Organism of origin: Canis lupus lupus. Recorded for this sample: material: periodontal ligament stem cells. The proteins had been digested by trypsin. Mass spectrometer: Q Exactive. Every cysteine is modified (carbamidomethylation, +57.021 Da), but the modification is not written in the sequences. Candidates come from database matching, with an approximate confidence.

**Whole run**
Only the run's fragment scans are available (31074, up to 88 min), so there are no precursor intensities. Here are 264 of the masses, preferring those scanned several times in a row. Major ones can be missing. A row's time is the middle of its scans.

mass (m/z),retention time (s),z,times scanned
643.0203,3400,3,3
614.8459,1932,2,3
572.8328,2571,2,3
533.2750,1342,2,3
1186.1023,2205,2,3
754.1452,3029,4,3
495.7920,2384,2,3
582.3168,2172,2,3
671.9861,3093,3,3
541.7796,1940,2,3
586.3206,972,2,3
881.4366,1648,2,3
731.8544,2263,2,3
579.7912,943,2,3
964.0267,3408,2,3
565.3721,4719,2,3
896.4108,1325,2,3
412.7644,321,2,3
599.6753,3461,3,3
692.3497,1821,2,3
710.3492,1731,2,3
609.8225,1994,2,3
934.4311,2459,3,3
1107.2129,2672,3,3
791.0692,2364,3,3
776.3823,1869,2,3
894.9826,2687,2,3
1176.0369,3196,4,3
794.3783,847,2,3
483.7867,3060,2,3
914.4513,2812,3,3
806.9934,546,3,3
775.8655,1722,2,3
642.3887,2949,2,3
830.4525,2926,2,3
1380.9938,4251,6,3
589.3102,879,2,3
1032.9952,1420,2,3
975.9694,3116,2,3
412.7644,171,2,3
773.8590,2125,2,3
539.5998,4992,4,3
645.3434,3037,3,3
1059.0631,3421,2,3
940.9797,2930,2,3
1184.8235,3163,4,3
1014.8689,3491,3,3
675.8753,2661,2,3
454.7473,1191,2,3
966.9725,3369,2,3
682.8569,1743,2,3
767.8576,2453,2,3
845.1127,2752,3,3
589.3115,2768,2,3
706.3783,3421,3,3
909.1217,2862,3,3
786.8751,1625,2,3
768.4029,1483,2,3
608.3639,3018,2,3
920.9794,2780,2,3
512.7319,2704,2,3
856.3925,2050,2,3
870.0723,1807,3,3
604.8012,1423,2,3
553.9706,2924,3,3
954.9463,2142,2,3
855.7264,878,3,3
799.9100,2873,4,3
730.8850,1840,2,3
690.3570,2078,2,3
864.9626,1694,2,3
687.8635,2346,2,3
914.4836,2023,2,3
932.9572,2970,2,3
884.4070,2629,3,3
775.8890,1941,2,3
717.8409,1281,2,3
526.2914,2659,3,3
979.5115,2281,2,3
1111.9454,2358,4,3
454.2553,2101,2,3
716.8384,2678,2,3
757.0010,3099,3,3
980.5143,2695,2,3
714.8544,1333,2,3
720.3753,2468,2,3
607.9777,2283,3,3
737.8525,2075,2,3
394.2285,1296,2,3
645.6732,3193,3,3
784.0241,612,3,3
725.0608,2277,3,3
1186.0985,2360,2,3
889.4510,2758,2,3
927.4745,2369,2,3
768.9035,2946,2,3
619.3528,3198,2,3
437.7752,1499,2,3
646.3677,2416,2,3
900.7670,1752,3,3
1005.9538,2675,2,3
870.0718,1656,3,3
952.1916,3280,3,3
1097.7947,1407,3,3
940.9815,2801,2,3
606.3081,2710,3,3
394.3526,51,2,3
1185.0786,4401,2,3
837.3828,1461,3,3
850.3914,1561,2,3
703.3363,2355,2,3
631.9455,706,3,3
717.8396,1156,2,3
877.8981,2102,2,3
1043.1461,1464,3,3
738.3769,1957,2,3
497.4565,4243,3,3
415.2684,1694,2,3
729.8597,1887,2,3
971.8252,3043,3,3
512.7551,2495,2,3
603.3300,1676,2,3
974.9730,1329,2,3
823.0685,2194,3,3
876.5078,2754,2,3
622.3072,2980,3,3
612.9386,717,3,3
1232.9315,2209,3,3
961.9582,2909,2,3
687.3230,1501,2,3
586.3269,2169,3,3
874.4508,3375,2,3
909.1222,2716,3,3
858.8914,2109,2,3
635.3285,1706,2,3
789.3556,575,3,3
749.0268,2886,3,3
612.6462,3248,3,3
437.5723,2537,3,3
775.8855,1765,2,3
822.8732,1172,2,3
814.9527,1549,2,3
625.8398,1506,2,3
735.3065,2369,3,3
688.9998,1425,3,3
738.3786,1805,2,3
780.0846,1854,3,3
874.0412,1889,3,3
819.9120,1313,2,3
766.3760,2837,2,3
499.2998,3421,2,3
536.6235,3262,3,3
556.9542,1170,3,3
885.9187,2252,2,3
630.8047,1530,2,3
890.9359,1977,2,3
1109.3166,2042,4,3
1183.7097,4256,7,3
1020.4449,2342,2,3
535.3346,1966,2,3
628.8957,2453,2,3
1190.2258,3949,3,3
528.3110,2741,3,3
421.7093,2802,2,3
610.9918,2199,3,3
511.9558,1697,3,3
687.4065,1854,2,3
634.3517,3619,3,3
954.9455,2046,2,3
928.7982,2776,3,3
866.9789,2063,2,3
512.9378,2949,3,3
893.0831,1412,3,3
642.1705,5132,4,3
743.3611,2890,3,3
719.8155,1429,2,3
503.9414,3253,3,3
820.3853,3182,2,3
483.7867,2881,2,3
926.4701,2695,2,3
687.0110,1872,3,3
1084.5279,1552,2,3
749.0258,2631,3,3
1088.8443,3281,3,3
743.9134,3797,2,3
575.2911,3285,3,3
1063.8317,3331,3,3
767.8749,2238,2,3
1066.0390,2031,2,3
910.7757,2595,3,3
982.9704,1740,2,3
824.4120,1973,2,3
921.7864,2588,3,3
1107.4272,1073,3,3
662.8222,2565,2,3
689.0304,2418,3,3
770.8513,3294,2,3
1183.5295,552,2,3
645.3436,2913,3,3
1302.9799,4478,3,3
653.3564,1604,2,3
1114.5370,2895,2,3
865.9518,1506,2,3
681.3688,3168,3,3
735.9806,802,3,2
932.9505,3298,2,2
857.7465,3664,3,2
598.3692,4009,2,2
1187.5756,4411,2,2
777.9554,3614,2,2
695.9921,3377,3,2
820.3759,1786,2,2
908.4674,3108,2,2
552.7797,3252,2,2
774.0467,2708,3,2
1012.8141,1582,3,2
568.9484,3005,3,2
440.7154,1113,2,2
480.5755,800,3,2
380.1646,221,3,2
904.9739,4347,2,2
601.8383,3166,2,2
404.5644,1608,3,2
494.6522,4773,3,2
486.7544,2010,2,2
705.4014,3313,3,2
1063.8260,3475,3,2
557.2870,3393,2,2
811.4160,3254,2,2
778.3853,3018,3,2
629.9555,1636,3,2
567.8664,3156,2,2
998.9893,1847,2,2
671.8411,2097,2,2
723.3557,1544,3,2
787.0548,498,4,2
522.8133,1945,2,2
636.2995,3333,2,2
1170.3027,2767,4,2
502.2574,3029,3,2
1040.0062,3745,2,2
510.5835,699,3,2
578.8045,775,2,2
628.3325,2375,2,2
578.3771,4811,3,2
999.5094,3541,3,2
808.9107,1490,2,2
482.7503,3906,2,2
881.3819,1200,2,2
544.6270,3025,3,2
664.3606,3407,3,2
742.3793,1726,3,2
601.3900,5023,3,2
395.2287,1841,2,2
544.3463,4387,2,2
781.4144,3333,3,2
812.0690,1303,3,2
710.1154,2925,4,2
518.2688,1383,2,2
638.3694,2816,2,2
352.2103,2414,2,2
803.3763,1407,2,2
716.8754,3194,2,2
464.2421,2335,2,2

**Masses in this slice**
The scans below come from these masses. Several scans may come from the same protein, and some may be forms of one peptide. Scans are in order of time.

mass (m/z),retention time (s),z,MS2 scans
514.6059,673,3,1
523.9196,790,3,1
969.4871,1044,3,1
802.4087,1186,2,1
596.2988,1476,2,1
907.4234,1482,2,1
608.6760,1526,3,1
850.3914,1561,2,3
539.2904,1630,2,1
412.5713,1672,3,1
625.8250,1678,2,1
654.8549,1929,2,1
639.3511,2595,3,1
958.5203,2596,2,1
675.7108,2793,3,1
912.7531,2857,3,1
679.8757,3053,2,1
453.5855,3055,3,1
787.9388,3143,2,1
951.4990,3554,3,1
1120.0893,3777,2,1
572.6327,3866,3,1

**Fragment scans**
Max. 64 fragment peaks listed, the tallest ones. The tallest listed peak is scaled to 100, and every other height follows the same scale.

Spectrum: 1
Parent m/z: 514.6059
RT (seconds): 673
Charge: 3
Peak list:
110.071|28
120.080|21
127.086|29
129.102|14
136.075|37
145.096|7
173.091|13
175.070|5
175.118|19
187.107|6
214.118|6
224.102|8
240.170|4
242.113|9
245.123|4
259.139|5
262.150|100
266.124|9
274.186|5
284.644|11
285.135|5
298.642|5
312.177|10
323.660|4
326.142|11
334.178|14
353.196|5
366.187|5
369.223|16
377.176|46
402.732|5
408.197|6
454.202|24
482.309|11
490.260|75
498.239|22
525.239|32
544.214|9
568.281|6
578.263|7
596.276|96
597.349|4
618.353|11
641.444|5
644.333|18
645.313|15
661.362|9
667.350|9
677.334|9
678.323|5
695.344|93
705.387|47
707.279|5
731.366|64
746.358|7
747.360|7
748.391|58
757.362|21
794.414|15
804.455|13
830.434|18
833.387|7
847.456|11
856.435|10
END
Labelled peaks: none
ID: none found
Some peaks fit a peptide that may have been co-isolated: HFDGSYSTFGEHR, 3+, precursor 513.89. Ions: y1 175.118, b2 285.135, y2 312.177, y4 498.239, b5 544.214, y5 645.313, b6 707.279, y6 746.358, y7 833.387

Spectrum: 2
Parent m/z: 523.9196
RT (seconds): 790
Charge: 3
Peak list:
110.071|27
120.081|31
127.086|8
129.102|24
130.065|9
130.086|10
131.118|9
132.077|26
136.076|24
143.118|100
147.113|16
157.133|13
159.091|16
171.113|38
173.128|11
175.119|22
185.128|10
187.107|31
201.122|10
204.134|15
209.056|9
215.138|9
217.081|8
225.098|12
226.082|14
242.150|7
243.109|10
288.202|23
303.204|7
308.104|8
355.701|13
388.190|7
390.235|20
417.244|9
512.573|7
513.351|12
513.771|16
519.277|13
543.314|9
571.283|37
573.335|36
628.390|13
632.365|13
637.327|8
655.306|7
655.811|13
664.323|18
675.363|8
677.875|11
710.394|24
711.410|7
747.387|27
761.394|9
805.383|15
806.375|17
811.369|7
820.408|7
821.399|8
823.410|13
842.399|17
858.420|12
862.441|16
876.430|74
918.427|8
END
Labelled peaks:
| m/z | ion |
|---|---|
| 110.071 | H immonium |
| 159.091 | W immonium |
| 175.119 | y1 |
| 225.098 | b2-H2O |
| 226.082 | b2-NH3 |
| 243.109 | b2 |
| 288.202 | y2 |
| 355.701 | y6(2+) |
| 417.244 | y3 |
| 513.771 | y9(2+) |
| 571.283 | y10(2+) |
| 573.335 | y5 |
| 655.811 | y11-NH3(2+) |
| 664.323 | y11(2+) |
| 710.394 | y6 |
ID: NQWDSTQHGVELR - 99%

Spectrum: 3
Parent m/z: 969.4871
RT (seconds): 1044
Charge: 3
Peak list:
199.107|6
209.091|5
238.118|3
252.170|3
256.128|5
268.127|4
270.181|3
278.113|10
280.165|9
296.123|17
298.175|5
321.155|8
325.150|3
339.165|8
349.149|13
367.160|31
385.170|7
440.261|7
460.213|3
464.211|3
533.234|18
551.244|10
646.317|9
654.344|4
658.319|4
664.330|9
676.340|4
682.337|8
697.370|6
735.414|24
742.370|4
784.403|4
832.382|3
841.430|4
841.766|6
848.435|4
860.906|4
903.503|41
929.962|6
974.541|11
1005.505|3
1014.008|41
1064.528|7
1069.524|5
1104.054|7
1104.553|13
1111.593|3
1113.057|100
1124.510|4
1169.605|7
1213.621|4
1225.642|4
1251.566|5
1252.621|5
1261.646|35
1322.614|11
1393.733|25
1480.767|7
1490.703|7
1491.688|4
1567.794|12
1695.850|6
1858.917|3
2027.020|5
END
Labelled peaks:
| m/z | ion |
|---|---|
| 199.107 | a2 |
| 209.091 | b2-H2O |
| 238.118 | PSA-H2O internal |
| 256.128 | PSA internal |
| 280.165 | PSI-H2O internal |
| 296.123 | b3-H2O |
| 298.175 | PSI internal |
| 367.160 | b4-H2O |
| 385.170 | b4 |
| 440.261 | y4 |
| 464.211 | b5-H2O |
| 551.244 | b6-H2O |
| 654.344 | a7 |
| 658.319 | PTPAYQ internal |
| 664.330 | b7-H2O |
| 682.337 | b7 |
| 697.370 | y15(2+) |
| 735.414 | y7 |
| 784.403 | y17(2+) |
| 848.435 | y18(2+) |
| 903.503 | y9 |
| 929.962 | y19(2+) |
| 974.541 | y10 |
| 1014.008 | y21(2+) |
| 1064.528 | y22(2+) |
| 1104.054 | y23-H2O(2+) |
| 1104.553 | y23-NH3(2+) |
| 1111.593 | y11 |
| 1113.057 | y23(2+) |
| 1169.605 | y24(2+) |
| 1225.642 | y13 |
| 1261.646 | y26(2+) |
| 1322.614 | b13-NH3 |
| 1393.733 | y15 |
| 1480.767 | y16 |
| 1567.794 | y17 |
| 1695.850 | y18 |
| 1858.917 | y19 |
| 2027.020 | y21 |
ID: EPSAPSIPTPAYQSSPAGGHAPAPPTPAPR - 99%

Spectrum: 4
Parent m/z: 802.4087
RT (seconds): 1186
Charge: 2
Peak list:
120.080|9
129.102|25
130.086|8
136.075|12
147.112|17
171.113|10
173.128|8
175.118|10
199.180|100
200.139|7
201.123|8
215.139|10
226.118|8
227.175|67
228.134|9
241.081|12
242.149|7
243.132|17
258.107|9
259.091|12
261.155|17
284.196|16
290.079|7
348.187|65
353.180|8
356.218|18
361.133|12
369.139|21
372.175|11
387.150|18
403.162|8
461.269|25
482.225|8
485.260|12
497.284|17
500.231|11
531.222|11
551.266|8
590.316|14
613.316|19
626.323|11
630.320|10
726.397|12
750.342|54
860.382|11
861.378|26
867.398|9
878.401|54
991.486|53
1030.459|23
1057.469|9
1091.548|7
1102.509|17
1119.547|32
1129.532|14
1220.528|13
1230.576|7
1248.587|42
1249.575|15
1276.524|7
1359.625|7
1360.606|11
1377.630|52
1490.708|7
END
Labelled peaks:
| m/z | ion |
|---|---|
| 129.102 | y1-H2O |
| 130.086 | y1-NH3 |
| 147.112 | y1 |
| 173.128 | IS-CO internal |
| 199.180 | a2 |
| 201.123 | IS internal |
| 215.139 | LE-CO internal |
| 227.175 | b2 |
| 241.081 | EE-H2O internal |
| 242.149 | QL internal |
| 243.132 | LE internal |
| 258.107 | EQ internal |
| 259.091 | EE internal |
| 261.155 | y2 |
| 290.079 | CE internal |
| 348.187 | y3 |
| 356.218 | b3 |
| 369.139 | EEQ-H2O internal |
| 372.175 | LEE internal |
| 387.150 | EEQ internal |
| 403.162 | CEI internal |
| 461.269 | y4 |
| 485.260 | b4 |
| 500.231 | LEEQ internal |
| 531.222 | LQCE internal |
| 551.266 | y9-H2O(2+) |
| 590.316 | y5 |
| 613.316 | b5 |
| 726.397 | b6 |
| 750.342 | y6 |
| 860.382 | y7-H2O |
| 861.378 | y7-NH3 |
| 878.401 | y7 |
| 991.486 | y8 |
| 1102.509 | y9-NH3 |
| 1119.547 | y9 |
| 1230.576 | y10-H2O |
| 1248.587 | y10 |
| 1359.625 | y11-H2O |
| 1360.606 | y11-NH3 |
| 1377.630 | y11 |
| 1490.708 | y12 |
ID: LLEEQLQCEISNK - 90%

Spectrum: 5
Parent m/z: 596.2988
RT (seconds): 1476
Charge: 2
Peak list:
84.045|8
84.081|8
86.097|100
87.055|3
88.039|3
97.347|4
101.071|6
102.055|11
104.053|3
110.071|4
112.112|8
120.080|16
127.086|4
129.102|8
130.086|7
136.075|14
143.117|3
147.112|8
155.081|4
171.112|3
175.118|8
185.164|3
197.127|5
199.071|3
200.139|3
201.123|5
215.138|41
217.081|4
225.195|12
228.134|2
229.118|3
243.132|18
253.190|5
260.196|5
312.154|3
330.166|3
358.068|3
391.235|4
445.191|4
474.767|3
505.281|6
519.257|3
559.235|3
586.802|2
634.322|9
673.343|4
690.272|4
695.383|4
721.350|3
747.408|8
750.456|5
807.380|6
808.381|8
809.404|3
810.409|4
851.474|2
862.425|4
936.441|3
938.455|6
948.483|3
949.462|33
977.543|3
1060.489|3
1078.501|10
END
Labelled peaks:
| m/z | ion |
|---|---|
| 84.045 | E-H2O immonium |
| 84.081 | K-NH3 immonium |
| 86.097 | L/I immonium |
| 87.055 | N immonium |
| 88.039 | D immonium |
| 102.055 | E immonium |
| 104.053 | M immonium |
| 129.102 | y1-H2O |
| 130.086 | y1-NH3 |
| 147.112 | y1 |
| 199.071 | ES-H2O internal |
| 201.123 | DI-CO internal |
| 215.138 | a2 |
| 217.081 | ES internal |
| 229.118 | DI internal |
| 243.132 | b2 |
| 260.196 | y2 |
| 312.154 | b3-H2O |
| 330.166 | b3 |
| 391.235 | y3 |
| 445.191 | b4 |
| 505.281 | y4 |
| 634.322 | y5 |
| 747.408 | y6 |
| 862.425 | y7 |
| 949.462 | y8 |
| 1060.489 | y9-H2O |
| 1078.501 | y9 |
ID: LESDIENMLK - 99%

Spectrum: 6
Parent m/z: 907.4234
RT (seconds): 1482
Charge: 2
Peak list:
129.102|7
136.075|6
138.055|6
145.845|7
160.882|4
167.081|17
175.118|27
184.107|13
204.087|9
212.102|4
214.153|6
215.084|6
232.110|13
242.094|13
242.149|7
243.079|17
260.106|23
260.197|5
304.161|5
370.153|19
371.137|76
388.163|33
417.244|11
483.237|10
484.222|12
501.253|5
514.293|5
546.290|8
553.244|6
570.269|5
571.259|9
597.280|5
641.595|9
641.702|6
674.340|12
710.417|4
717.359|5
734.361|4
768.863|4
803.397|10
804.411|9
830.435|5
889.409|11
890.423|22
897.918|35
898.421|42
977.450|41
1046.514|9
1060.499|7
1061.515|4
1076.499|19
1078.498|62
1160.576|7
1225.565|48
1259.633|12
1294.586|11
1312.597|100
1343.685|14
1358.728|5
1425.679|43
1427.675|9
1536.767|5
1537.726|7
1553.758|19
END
Labelled peaks:
| m/z | ion |
|---|---|
| 175.118 | y1 |
| 214.153 | QL-CO internal |
| 232.110 | a2 |
| 242.094 | b2-H2O |
| 242.149 | QL internal |
| 243.079 | b2-NH3 |
| 260.106 | b2 |
| 304.161 | y2 |
| 370.153 | b3-H2O |
| 371.137 | b3-NH3 |
| 388.163 | b3 |
| 417.244 | y3 |
| 483.237 | b4-H2O |
| 484.222 | b4-NH3 |
| 501.253 | b4 |
| 546.290 | y4 |
| 570.269 | b5-H2O |
| 571.259 | b5-NH3 |
| 674.340 | y5 |
| 768.863 | y13-NH3(2+) |
| 890.423 | y7 |
| 897.918 | prec-H2O(2+) |
| 898.421 | prec-H2O(2+) isotope |
| 977.450 | y8 |
| 1078.498 | y9 |
| 1225.565 | y10 |
| 1294.586 | y11-H2O |
| 1312.597 | y11 |
| 1425.679 | y12 |
ID: QMQLSFTSSEQELER isolated at M+1 - 99%

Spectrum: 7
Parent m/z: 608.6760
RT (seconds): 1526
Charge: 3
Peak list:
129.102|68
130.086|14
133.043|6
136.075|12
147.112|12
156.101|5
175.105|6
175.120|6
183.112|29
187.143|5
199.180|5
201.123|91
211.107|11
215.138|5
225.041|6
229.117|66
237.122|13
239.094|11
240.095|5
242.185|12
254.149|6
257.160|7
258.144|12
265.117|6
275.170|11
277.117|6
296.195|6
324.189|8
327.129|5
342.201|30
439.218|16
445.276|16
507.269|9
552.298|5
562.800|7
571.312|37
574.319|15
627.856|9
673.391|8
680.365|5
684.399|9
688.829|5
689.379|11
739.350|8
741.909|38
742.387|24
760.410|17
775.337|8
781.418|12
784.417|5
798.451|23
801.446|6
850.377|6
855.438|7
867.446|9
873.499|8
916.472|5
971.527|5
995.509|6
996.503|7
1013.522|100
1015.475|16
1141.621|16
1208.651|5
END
Labelled peaks:
| m/z | ion |
|---|---|
| 129.102 | y1-H2O |
| 130.086 | y1-NH3 |
| 147.112 | y1 |
| 201.123 | a2 |
| 211.107 | b2-H2O |
| 229.117 | b2 |
| 242.185 | IK internal |
| 257.160 | y2-H2O |
| 258.144 | y2-NH3 |
| 275.170 | y2 |
| 324.189 | b3-H2O |
| 342.201 | b3 |
| 439.218 | b4-H2O |
| 445.276 | y4 |
| 507.269 | y9(2+) |
| 552.298 | b5-H2O |
| 562.800 | y10-NH3(2+) |
| 571.312 | y10(2+) |
| 574.319 | y5 |
| 627.856 | y11(2+) |
| 673.391 | y6 |
| 684.399 | y12(2+) |
| 741.909 | y13(2+) |
| 784.417 | y7-NH3 |
| 798.451 | y14(2+) |
| 801.446 | y7 |
| 916.472 | y8 |
| 995.509 | y9-H2O |
| 996.503 | y9-NH3 |
| 1013.522 | y9 |
| 1141.621 | y10 |
ID: EVIDLIKPDQVEGIQK - 99%

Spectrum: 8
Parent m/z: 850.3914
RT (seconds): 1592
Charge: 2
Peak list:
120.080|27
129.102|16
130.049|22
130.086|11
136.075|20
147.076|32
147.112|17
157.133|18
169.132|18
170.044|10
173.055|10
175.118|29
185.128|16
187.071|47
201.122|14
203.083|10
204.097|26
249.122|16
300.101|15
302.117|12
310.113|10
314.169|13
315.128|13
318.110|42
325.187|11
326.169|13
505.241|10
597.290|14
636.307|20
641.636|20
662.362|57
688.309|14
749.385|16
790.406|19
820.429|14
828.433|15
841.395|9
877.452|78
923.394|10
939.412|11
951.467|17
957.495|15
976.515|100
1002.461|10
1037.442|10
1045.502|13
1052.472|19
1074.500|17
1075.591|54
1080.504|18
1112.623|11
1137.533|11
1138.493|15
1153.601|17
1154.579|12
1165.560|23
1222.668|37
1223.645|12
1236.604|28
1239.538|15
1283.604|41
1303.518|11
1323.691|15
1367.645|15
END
Labelled peaks:
| m/z | ion |
|---|---|
| 130.049 | y1-NH3 |
| 147.076 | y1 |
| 187.071 | b2 |
| 204.097 | y2 |
| 300.101 | b3-H2O |
| 315.128 | y3-H2O |
| 318.110 | b3 |
| 636.307 | PSSHNL internal |
| 841.395 | prec-H2O(2+) |
| 1052.472 | b10 |
| 1165.560 | b11 |
| 1236.604 | b12 |
| 1283.604 | y12 |
| 1367.645 | b13 |
ID: EGMVPSSHNLLAMEGQ - 99%
Looks chimeric with: IAEFTTNLM[Oxidation]EEEEK, 2+, precursor 850.39. Ions: y1 147.112, b2 185.128, b3 314.169, y7 923.394, y8 1037.442, y9 1138.493, y10 1239.538

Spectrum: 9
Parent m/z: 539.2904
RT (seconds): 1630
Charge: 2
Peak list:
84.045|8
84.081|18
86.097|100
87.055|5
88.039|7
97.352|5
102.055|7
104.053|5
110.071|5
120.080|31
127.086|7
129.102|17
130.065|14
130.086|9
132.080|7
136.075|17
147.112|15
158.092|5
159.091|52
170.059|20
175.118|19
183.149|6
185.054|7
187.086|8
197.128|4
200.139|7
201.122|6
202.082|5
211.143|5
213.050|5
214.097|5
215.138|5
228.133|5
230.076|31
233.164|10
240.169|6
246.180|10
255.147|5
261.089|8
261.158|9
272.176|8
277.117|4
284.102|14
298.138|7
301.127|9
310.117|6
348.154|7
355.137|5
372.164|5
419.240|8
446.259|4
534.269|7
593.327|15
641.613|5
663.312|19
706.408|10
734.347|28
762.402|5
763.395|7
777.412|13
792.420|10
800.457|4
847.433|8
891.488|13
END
Labelled peaks:
| m/z | ion |
|---|---|
| 84.045 | E-H2O immonium |
| 84.081 | K-NH3 immonium |
| 86.097 | L/I immonium |
| 87.055 | N immonium |
| 102.055 | E immonium |
| 120.080 | F immonium |
| 129.102 | y1-H2O |
| 130.086 | y1-NH3 |
| 147.112 | y1 |
| 159.091 | W immonium |
| 246.180 | y2 |
| 284.102 | b2-NH3 |
| 301.127 | b2 |
| 348.154 | FAE internal |
| 355.137 | b3-NH3 |
| 372.164 | b3 |
| 446.259 | y4 |
| 593.327 | y5 |
| 706.408 | y6 |
| 891.488 | y8 |
ID: WNAIFAEVK - 99%

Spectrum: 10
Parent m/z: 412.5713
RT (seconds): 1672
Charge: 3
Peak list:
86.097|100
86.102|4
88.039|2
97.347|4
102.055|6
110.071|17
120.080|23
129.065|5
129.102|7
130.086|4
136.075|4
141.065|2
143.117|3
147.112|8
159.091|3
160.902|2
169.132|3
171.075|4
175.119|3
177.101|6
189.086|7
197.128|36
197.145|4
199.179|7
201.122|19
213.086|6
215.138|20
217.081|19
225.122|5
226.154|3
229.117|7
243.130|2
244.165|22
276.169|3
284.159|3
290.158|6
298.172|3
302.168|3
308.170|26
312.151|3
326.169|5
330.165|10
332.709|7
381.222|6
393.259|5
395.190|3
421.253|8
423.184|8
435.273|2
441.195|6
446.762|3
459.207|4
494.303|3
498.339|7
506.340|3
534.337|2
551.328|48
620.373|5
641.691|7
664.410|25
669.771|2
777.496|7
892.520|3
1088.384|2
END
Labelled peaks:
| m/z | ion |
|---|---|
| 86.097 | L/I immonium |
| 88.039 | D immonium |
| 102.055 | a1 |
| 110.071 | H immonium |
| 129.102 | y1-H2O |
| 130.086 | y1-NH3 |
| 147.112 | y1 |
| 189.086 | TD-CO internal |
| 201.122 | DL-CO internal |
| 215.138 | a2 |
| 217.081 | TD internal |
| 225.122 | b2-H2O |
| 226.154 | y2-H2O |
| 229.117 | DL internal |
| 243.130 | b2 |
| 244.165 | y2 |
| 276.169 | y5(2+) |
| 308.170 | GLH internal |
| 312.151 | LTD-H2O internal |
| 326.169 | b3-H2O |
| 330.165 | LTD internal |
| 332.709 | y6(2+) |
| 381.222 | y3 |
| 421.253 | LGLH internal |
| 441.195 | b4-H2O |
| 446.762 | y8(2+) |
| 459.207 | b4 |
| 494.303 | y4 |
| 551.328 | y5 |
| 664.410 | y6 |
| 777.496 | y7 |
| 892.520 | y8 |
ID: ELTDLLGLHPK - 99%

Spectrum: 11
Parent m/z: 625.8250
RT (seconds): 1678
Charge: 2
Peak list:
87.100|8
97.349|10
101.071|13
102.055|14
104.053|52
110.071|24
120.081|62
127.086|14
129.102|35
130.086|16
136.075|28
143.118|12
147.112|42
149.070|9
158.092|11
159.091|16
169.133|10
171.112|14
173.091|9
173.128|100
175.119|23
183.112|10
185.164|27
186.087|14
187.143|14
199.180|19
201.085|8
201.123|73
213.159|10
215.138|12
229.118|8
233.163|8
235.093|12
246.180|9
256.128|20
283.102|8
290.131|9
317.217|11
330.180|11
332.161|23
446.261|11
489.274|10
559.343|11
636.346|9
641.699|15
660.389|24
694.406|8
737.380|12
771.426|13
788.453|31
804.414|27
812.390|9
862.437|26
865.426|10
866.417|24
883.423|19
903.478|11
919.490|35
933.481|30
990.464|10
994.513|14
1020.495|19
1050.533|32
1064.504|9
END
Labelled peaks:
| m/z | ion |
|---|---|
| 101.071 | Q immonium |
| 102.055 | E immonium |
| 104.053 | M immonium |
| 129.102 | y1-H2O |
| 130.086 | y1-NH3 |
| 147.112 | y1 |
| 173.128 | a2 |
| 183.112 | b2-H2O |
| 201.123 | b2 |
| 246.180 | y2 |
| 317.217 | y3 |
| 332.161 | b3 |
| 446.261 | y4 |
| 559.343 | y5 |
| 660.389 | y6 |
| 771.426 | y7-NH3 |
| 788.453 | y7 |
| 919.490 | y8 |
| 1050.533 | y9 |
ID: SLMMQTLEAVK - 90%

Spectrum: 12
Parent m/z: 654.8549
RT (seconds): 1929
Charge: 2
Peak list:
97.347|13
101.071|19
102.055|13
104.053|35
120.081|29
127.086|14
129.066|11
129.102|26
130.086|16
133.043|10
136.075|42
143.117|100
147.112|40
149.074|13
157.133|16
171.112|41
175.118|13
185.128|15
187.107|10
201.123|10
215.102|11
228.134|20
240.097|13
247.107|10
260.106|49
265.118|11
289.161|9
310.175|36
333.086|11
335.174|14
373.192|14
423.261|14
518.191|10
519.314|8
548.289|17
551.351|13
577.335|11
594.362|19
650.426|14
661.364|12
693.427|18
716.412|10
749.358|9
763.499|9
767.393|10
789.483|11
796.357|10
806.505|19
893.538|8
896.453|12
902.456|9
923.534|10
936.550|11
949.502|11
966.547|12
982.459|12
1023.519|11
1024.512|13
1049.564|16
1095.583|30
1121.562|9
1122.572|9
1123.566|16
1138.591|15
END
Labelled peaks: none
ID: none found

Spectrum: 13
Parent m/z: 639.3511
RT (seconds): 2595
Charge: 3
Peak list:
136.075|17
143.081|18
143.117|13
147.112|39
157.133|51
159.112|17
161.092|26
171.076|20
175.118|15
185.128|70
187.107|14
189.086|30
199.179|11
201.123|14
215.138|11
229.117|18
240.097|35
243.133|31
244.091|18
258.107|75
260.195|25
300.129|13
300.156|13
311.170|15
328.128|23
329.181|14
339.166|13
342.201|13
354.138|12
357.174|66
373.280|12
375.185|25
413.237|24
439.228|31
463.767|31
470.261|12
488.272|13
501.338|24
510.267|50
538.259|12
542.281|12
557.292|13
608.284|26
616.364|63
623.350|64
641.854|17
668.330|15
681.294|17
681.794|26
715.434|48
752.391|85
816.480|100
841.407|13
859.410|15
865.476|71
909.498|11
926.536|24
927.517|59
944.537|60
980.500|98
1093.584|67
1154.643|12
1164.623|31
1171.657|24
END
Labelled peaks:
| m/z | ion |
|---|---|
| 147.112 | y1 |
| 159.112 | SV-CO internal |
| 161.092 | a2 |
| 171.076 | b2-H2O |
| 187.107 | SV internal |
| 189.086 | b2 |
| 201.123 | TV internal |
| 215.138 | IE-CO internal |
| 243.133 | IE internal |
| 244.091 | DQ internal |
| 258.107 | b3-H2O |
| 260.195 | y2 |
| 311.170 | QTV-H2O internal |
| 329.181 | QTV internal |
| 342.201 | VIE internal |
| 357.174 | b4-H2O |
| 373.280 | y3 |
| 375.185 | b4 |
| 463.767 | y8-H2O(2+) |
| 470.261 | b5-H2O |
| 488.272 | b5 |
| 501.338 | y4 |
| 616.364 | y5 |
| 641.854 | y12-NH3(2+) |
| 715.434 | y6 |
| 816.480 | y7 |
| 841.407 | b9-H2O |
| 859.410 | b9 |
| 926.536 | y8-H2O |
| 927.517 | y8-NH3 |
| 944.537 | y8 |
| 1154.643 | y11-NH3 |
| 1171.657 | y11 |
ID: STSVIEQGGIQTVDQLIK - 99%

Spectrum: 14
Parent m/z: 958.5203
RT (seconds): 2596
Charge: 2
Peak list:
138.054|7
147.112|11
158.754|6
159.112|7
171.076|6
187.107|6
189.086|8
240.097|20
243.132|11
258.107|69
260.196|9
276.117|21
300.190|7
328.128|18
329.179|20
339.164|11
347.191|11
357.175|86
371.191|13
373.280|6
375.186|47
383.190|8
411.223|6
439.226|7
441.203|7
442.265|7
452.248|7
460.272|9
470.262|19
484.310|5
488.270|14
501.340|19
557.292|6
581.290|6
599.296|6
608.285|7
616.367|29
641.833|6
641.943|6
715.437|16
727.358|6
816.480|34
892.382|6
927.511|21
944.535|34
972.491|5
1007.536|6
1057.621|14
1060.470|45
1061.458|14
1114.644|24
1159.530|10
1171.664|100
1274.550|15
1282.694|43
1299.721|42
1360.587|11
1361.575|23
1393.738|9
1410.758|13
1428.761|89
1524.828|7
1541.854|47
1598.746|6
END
Same neutral mass as scan 13, in a different charge state and at about the same time. Recurring here: scan 13's y2, y3, y4, y5, y6, y7, y8 and y11.
Labelled peaks:
| m/z | ion |
|---|---|
| 147.112 | y1 |
| 159.112 | SV-CO internal |
| 171.076 | b2-H2O |
| 187.107 | SV internal |
| 189.086 | b2 |
| 243.132 | IE internal |
| 258.107 | b3-H2O |
| 260.196 | y2 |
| 276.117 | b3 |
| 300.190 | SVI internal |
| 329.179 | QTV internal |
| 347.191 | a4 |
| 357.175 | b4-H2O |
| 371.191 | IEQ internal |
| 373.280 | y3 |
| 375.186 | b4 |
| 442.265 | IQTV internal |
| 460.272 | a5 |
| 470.262 | b5-H2O |
| 484.310 | y4-NH3 |
| 488.270 | b5 |
| 501.340 | y4 |
| 599.296 | b6-H2O |
| 616.367 | y5 |
| 715.437 | y6 |
| 727.358 | b7-H2O |
| 816.480 | y7 |
| 927.511 | y8-NH3 |
| 944.535 | y8 |
| 972.491 | b10 |
| 1057.621 | y9 |
| 1114.644 | y10 |
| 1171.664 | y11 |
| 1282.694 | y12-NH3 |
| 1299.721 | y12 |
| 1410.758 | y13-H2O |
| 1428.761 | y13 |
| 1524.828 | y14-NH3 |
| 1541.854 | y14 |
ID: STSVIEQGGIQTVDQLIK - 99%

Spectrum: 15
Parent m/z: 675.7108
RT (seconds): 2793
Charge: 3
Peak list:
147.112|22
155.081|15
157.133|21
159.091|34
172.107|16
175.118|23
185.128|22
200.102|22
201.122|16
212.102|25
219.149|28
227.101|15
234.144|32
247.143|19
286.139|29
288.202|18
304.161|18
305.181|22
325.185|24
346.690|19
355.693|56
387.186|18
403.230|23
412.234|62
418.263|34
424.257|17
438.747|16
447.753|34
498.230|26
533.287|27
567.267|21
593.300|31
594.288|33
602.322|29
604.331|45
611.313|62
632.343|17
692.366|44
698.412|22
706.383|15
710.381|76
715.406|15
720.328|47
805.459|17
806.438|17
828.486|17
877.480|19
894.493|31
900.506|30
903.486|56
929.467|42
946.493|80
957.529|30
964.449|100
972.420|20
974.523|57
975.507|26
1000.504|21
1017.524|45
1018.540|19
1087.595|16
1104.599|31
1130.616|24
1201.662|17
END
Labelled peaks:
| m/z | ion |
|---|---|
| 147.112 | y1 |
| 172.107 | a2 |
| 200.102 | b2 |
| 325.185 | PNI internal |
| 424.257 | PNIV internal |
| 498.230 | b5 |
| 593.300 | b6-H2O |
| 594.288 | b6-NH3 |
| 611.313 | b6 |
| 692.366 | b7-H2O |
| 698.412 | y14-H2O(2+) |
| 710.381 | b7 |
| 805.459 | b8-H2O |
| 806.438 | b8-NH3 |
| 877.480 | b9-NH3 |
| 894.493 | b9 |
| 1000.504 | y10-NH3 |
| 1017.524 | y10 |
| 1130.616 | y11 |
| 1201.662 | y12 |
ID: QASPNIVIALSGNKADLANK isolated at M+1 - 90%

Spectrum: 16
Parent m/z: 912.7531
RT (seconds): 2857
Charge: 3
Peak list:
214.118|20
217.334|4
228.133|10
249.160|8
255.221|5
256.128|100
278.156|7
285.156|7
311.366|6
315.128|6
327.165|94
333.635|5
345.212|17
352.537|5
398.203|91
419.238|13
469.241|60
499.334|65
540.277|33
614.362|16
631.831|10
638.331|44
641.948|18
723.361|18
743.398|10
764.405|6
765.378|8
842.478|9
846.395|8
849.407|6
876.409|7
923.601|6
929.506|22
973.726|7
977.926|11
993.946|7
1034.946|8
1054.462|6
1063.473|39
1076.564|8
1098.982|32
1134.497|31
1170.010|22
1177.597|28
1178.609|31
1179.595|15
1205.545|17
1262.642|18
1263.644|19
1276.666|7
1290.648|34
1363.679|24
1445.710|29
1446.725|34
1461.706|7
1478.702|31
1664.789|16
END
Labelled peaks:
| m/z | ion |
|---|---|
| 214.118 | AAA internal |
| 228.133 | a3 |
| 256.128 | b3 |
| 285.156 | AAAA internal |
| 315.128 | AAGD internal |
| 327.165 | b4 |
| 398.203 | b5 |
| 469.241 | b6 |
| 499.334 | y4 |
| 540.277 | b7 |
| 614.362 | y5 |
| 743.398 | y6 |
| 842.478 | y7 |
| 876.409 | y15(2+) |
| 929.506 | y8 |
| 1034.946 | y18(2+) |
| 1054.462 | b13-H2O |
| 1063.473 | y19(2+) |
| 1076.564 | y9 |
| 1098.982 | y20(2+) |
| 1134.497 | y21(2+) |
| 1170.010 | y22(2+) |
| 1205.545 | y23(2+) |
| 1363.679 | y12 |
| 1461.706 | y13-NH3 |
| 1478.702 | y13 |
| 1664.789 | y14 |
ID: [Acetyl]-AAAAAAAAGDSDSWDADTFSVEDPVRK - 99%

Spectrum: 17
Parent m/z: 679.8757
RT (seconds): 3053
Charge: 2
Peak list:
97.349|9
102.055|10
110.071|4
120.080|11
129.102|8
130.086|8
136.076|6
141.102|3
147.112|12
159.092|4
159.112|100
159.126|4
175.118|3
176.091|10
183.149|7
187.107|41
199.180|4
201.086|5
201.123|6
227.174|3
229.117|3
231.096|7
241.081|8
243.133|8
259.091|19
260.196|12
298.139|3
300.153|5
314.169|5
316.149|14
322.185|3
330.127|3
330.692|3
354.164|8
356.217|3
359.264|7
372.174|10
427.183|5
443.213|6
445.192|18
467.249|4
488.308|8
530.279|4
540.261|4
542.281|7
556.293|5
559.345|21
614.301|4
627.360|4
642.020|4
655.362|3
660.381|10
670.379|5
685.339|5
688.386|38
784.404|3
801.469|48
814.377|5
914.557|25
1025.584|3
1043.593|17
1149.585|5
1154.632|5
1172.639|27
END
Labelled peaks:
| m/z | ion |
|---|---|
| 102.055 | E immonium |
| 129.102 | y1-H2O |
| 130.086 | y1-NH3 |
| 147.112 | y1 |
| 159.112 | a2 |
| 187.107 | b2 |
| 199.180 | LL-CO internal |
| 201.086 | EA internal |
| 201.123 | VE-CO internal |
| 227.174 | LL internal |
| 229.117 | VE internal |
| 231.096 | EE-CO internal |
| 241.081 | EE-H2O internal |
| 243.133 | EL internal |
| 259.091 | EE internal |
| 260.196 | y2 |
| 298.139 | b3-H2O |
| 300.153 | AEV internal |
| 314.169 | LEA internal |
| 316.149 | b3 |
| 330.127 | EAE internal |
| 354.164 | EEL-H2O internal |
| 356.217 | ELL internal |
| 359.264 | y3 |
| 372.174 | EEL internal |
| 427.183 | b4-H2O |
| 443.213 | LEAE internal |
| 445.192 | b4 |
| 488.308 | y4 |
| 540.261 | b5-H2O |
| 559.345 | y5 |
| 670.379 | y6-H2O |
| 688.386 | y6 |
| 801.469 | y7 |
| 914.557 | y8 |
| 1025.584 | y9-H2O |
| 1043.593 | y9 |
| 1154.632 | y10-H2O |
| 1172.639 | y10 |
ID: SVEELLEAEVLK - 99%

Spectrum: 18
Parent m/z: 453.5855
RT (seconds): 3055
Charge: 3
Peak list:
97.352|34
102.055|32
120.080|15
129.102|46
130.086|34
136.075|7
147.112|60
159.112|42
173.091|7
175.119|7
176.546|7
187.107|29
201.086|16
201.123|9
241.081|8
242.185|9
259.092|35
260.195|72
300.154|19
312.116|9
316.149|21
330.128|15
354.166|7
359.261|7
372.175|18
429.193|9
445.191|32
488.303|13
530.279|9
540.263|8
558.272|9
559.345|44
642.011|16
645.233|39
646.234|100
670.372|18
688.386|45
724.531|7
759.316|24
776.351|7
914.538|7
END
The same neutral mass as scan 17, at another charge and at about the same time. Shared peaks include scan 17's b4, y1, y2, y3, y4, y5, y6 and y8.
Labelled peaks:
| m/z | ion |
|---|---|
| 102.055 | E immonium |
| 129.102 | y1-H2O |
| 130.086 | y1-NH3 |
| 147.112 | y1 |
| 159.112 | a2 |
| 173.091 | EA-CO internal |
| 187.107 | b2 |
| 201.086 | EA internal |
| 241.081 | EE-H2O internal |
| 242.185 | y2-H2O |
| 259.092 | EE internal |
| 260.195 | y2 |
| 300.154 | AEV internal |
| 312.116 | EAE-H2O internal |
| 316.149 | b3 |
| 330.128 | EAE internal |
| 354.166 | EEL-H2O internal |
| 359.261 | y3 |
| 372.175 | EEL internal |
| 429.193 | EAEV internal |
| 445.191 | b4 |
| 488.303 | y4 |
| 530.279 | a5 |
| 540.263 | b5-H2O |
| 558.272 | b5 |
| 559.345 | y5 |
| 670.372 | y6-H2O |
| 688.386 | y6 |
| 914.538 | y8 |
ID: SVEELLEAEVLK - 99%

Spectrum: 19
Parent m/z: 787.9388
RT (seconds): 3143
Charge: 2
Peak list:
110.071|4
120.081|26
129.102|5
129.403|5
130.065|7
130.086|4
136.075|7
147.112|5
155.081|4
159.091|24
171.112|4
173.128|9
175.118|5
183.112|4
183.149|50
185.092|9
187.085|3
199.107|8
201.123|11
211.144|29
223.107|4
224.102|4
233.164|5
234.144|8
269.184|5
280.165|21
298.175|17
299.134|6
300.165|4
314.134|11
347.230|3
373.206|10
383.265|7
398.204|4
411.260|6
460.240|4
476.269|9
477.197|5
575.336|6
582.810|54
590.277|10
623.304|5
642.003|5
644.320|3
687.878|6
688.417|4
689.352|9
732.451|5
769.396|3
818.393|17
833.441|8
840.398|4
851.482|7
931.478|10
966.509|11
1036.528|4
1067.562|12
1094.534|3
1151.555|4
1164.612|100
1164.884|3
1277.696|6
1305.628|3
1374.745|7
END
Labelled peaks:
| m/z | ion |
|---|---|
| 129.102 | y1-H2O |
| 130.086 | y1-NH3 |
| 136.075 | Y immonium |
| 147.112 | y1 |
| 171.112 | PT-CO internal |
| 173.128 | a2 |
| 183.112 | b2-H2O |
| 183.149 | PL-CO internal |
| 185.092 | SP internal |
| 199.107 | PT internal |
| 201.123 | b2 |
| 211.144 | PL internal |
| 234.144 | y2 |
| 280.165 | b3-H2O |
| 298.175 | b3 |
| 314.134 | PTD internal |
| 347.230 | y3 |
| 383.265 | a4 |
| 411.260 | b4 |
| 476.269 | y4 |
| 477.197 | PTDY internal |
| 575.336 | y5 |
| 582.810 | y10(2+) |
| 590.277 | PTDYL internal |
| 687.878 | y12(2+) |
| 688.417 | y6 |
| 689.352 | PTDYLV internal |
| 851.482 | y7 |
| 966.509 | y8 |
| 1067.562 | y9 |
| 1164.612 | y10 |
| 1277.696 | y11 |
| 1374.745 | y12 |
ID: LSPLPTDYLVEISK - 99%

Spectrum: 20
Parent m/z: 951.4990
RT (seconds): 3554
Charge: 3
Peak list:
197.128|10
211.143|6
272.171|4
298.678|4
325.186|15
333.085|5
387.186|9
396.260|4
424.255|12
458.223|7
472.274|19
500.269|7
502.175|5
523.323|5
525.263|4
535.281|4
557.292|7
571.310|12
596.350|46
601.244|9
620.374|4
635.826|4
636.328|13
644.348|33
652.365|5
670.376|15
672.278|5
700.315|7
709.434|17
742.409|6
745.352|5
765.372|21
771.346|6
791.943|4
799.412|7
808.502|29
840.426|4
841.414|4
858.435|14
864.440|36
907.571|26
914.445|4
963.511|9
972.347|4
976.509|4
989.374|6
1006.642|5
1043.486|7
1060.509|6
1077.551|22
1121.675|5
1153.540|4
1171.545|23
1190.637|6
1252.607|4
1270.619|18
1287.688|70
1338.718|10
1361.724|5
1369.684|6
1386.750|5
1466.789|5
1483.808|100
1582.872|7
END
Labelled peaks:
| m/z | ion |
|---|---|
| 197.128 | VP internal |
| 211.143 | PL internal |
| 325.186 | PLN internal |
| 387.186 | b4 |
| 424.255 | QVVP internal |
| 472.274 | a5 |
| 500.269 | b5 |
| 502.175 | EDEQ internal |
| 523.323 | PLNVV internal |
| 535.281 | y5 |
| 571.310 | b6 |
| 620.374 | PVPLNV internal |
| 636.328 | y6 |
| 644.348 | y12(2+) |
| 652.365 | b7-H2O |
| 670.376 | b7 |
| 742.409 | y14(2+) |
| 765.372 | y7 |
| 791.943 | y15(2+) |
| 799.412 | b8 |
| 864.440 | y8 |
| 914.445 | b9 |
| 963.511 | y9 |
| 1043.486 | b10 |
| 1077.551 | y10 |
| 1153.540 | b11-H2O |
| 1171.545 | b11 |
| 1190.637 | y11 |
| 1252.607 | b12-H2O |
| 1270.619 | b12 |
| 1287.688 | y12 |
| 1369.684 | b13 |
| 1386.750 | y13 |
| 1466.789 | y14-NH3 |
| 1483.808 | y14 |
| 1582.872 | y15 |
ID: LSDALAVEDEQVVPVPLNVVETSSSVR - 99%

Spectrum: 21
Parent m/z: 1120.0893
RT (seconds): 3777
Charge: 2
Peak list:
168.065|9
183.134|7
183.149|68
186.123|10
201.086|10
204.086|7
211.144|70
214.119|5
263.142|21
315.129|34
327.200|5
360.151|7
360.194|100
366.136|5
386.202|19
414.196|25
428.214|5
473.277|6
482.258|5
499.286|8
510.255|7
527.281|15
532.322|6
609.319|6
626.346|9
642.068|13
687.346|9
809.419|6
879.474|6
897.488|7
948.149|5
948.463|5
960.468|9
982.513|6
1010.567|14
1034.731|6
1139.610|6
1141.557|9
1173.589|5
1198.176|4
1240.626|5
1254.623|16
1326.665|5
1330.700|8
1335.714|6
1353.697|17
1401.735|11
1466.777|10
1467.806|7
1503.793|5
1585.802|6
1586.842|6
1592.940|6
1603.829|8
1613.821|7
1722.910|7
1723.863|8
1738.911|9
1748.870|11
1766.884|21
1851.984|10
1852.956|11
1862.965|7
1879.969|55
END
Labelled peaks:
| m/z | ion |
|---|---|
| 183.149 | PL-CO internal |
| 186.123 | NV-CO internal |
| 201.086 | b2 |
| 211.144 | PL internal |
| 214.119 | NV internal |
| 263.142 | y2 |
| 315.129 | b3 |
| 327.200 | NVL internal |
| 360.194 | y3 |
| 386.202 | a4 |
| 414.196 | b4 |
| 473.277 | y4 |
| 499.286 | a5 |
| 510.255 | b5-NH3 |
| 527.281 | b5 |
| 532.322 | PLIHA internal |
| 609.319 | b6-NH3 |
| 626.346 | b6 |
| 1330.700 | b12 |
| 1401.735 | b13 |
| 1585.802 | b15-H2O |
| 1603.829 | b15 |
| 1613.821 | y14 |
| 1748.870 | b16-H2O |
| 1766.884 | b16 |
| 1851.984 | a17 |
| 1862.965 | b17-NH3 |
| 1879.969 | b17 |
ID: AENVLVDEPLIHATTYIPLM - 99%

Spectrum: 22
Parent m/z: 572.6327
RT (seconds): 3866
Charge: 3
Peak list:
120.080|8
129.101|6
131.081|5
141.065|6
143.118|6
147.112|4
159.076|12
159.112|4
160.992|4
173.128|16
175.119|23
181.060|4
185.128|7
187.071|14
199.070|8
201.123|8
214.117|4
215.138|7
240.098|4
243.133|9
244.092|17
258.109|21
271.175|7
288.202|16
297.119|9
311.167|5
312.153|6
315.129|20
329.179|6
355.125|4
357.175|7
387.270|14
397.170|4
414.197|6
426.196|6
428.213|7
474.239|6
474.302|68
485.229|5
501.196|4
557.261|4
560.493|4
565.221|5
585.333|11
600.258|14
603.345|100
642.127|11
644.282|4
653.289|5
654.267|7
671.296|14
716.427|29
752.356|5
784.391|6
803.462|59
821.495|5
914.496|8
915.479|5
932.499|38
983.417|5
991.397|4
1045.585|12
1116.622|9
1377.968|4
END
Labelled peaks:
| m/z | ion |
|---|---|
| 159.076 | a2 |
| 173.128 | SL-CO internal |
| 175.119 | y1 |
| 185.128 | AL internal |
| 187.071 | b2 |
| 201.123 | SL internal |
| 214.117 | VN internal |
| 215.138 | LE-CO internal |
| 240.098 | b3-H2O |
| 243.133 | LE internal |
| 244.092 | NE internal |
| 258.109 | b3 |
| 271.175 | y2-NH3 |
| 288.202 | y2 |
| 297.119 | NEA-H2O internal |
| 315.129 | NEA internal |
| 329.179 | a4 |
| 357.175 | b4 |
| 387.270 | y3 |
| 414.197 | AVNE internal |
| 428.213 | NEAL internal |
| 474.302 | y4 |
| 585.333 | y5-H2O |
| 600.258 | b6 |
| 603.345 | y5 |
| 653.289 | b7-H2O |
| 654.267 | b7-NH3 |
| 671.296 | b7 |
| 716.427 | y6 |
| 803.462 | y7 |
| 914.496 | y8-H2O |
| 915.479 | y8-NH3 |
| 932.499 | y8 |
| 1045.585 | y9 |
| 1116.622 | y10 |
ID: ADAVNEALESLESVLR - 99%

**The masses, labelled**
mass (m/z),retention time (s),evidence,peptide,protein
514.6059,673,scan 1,unknown,-
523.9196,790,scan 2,NQWDSTQHGVELR,Utrophin (Q5JCF5)
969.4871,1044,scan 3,EPSAPSIPTPAYQSSPAGGHAPAPPTPAPR,PDCD6IP
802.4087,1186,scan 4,LLEEQLQCEISNK,KTN1
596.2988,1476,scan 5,LESDIENMLK,Utrophin (Q5JCF5)
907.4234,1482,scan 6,QMQLSFTSSEQELER isolated at M+1,KTN1
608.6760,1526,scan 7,EVIDLIKPDQVEGIQK,KTN1
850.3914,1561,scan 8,EGMVPSSHNLLAMEGQ,PTPN9
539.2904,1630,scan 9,WNAIFAEVK,Utrophin (Q5JCF5)
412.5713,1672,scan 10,ELTDLLGLHPK,Utrophin (Q5JCF5)
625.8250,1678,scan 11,SLMMQTLEAVK,MRPS7
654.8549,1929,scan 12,unknown,-
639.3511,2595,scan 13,STSVIEQGGIQTVDQLIK,PDCD6IP
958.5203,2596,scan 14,STSVIEQGGIQTVDQLIK,PDCD6IP
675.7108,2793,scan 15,QASPNIVIALSGNKADLANK isolated at M+1,RAB5A
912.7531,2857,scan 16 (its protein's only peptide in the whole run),[Acetyl]-AAAAAAAAGDSDSWDADTFSVEDPVRK,EIF3J (rests on one peptide)
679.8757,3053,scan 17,SVEELLEAEVLK,KTN1
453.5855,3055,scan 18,SVEELLEAEVLK,KTN1
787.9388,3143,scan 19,LSPLPTDYLVEISK,Utrophin (Q5JCF5)
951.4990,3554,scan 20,LSDALAVEDEQVVPVPLNVVETSSSVR,KTN1
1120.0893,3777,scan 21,AENVLVDEPLIHATTYIPLM,KTN1
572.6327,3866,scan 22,ADAVNEALESLESVLR,Utrophin (Q5JCF5)

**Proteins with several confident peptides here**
- Scans 2, 5, 9, 10, 19 and 22: 6 peptides of Utrophin (Q5JCF5). These scans cover residues 844-854, 1265-1280, 1778-1787, 1865-1878, 2065-2073 and 2315-2327 of its 3432 residues.
- Scans 3, 13 and 14: 2 peptides of Programmed cell death 6-interacting protein (PDCD6IP, A0A8C0PIN7). These scans cover residues 421-438 and 716-745 of its 913 residues.
- Scans 4, 6, 7, 17, 18, 20 and 21: 6 peptides of Kinectin 1 (KTN1, A0A8P0P9Z4). These scans cover residues 225-251, 357-376, 389-404, 823-835, 951-962 and 1316-1330 of its 1435 residues.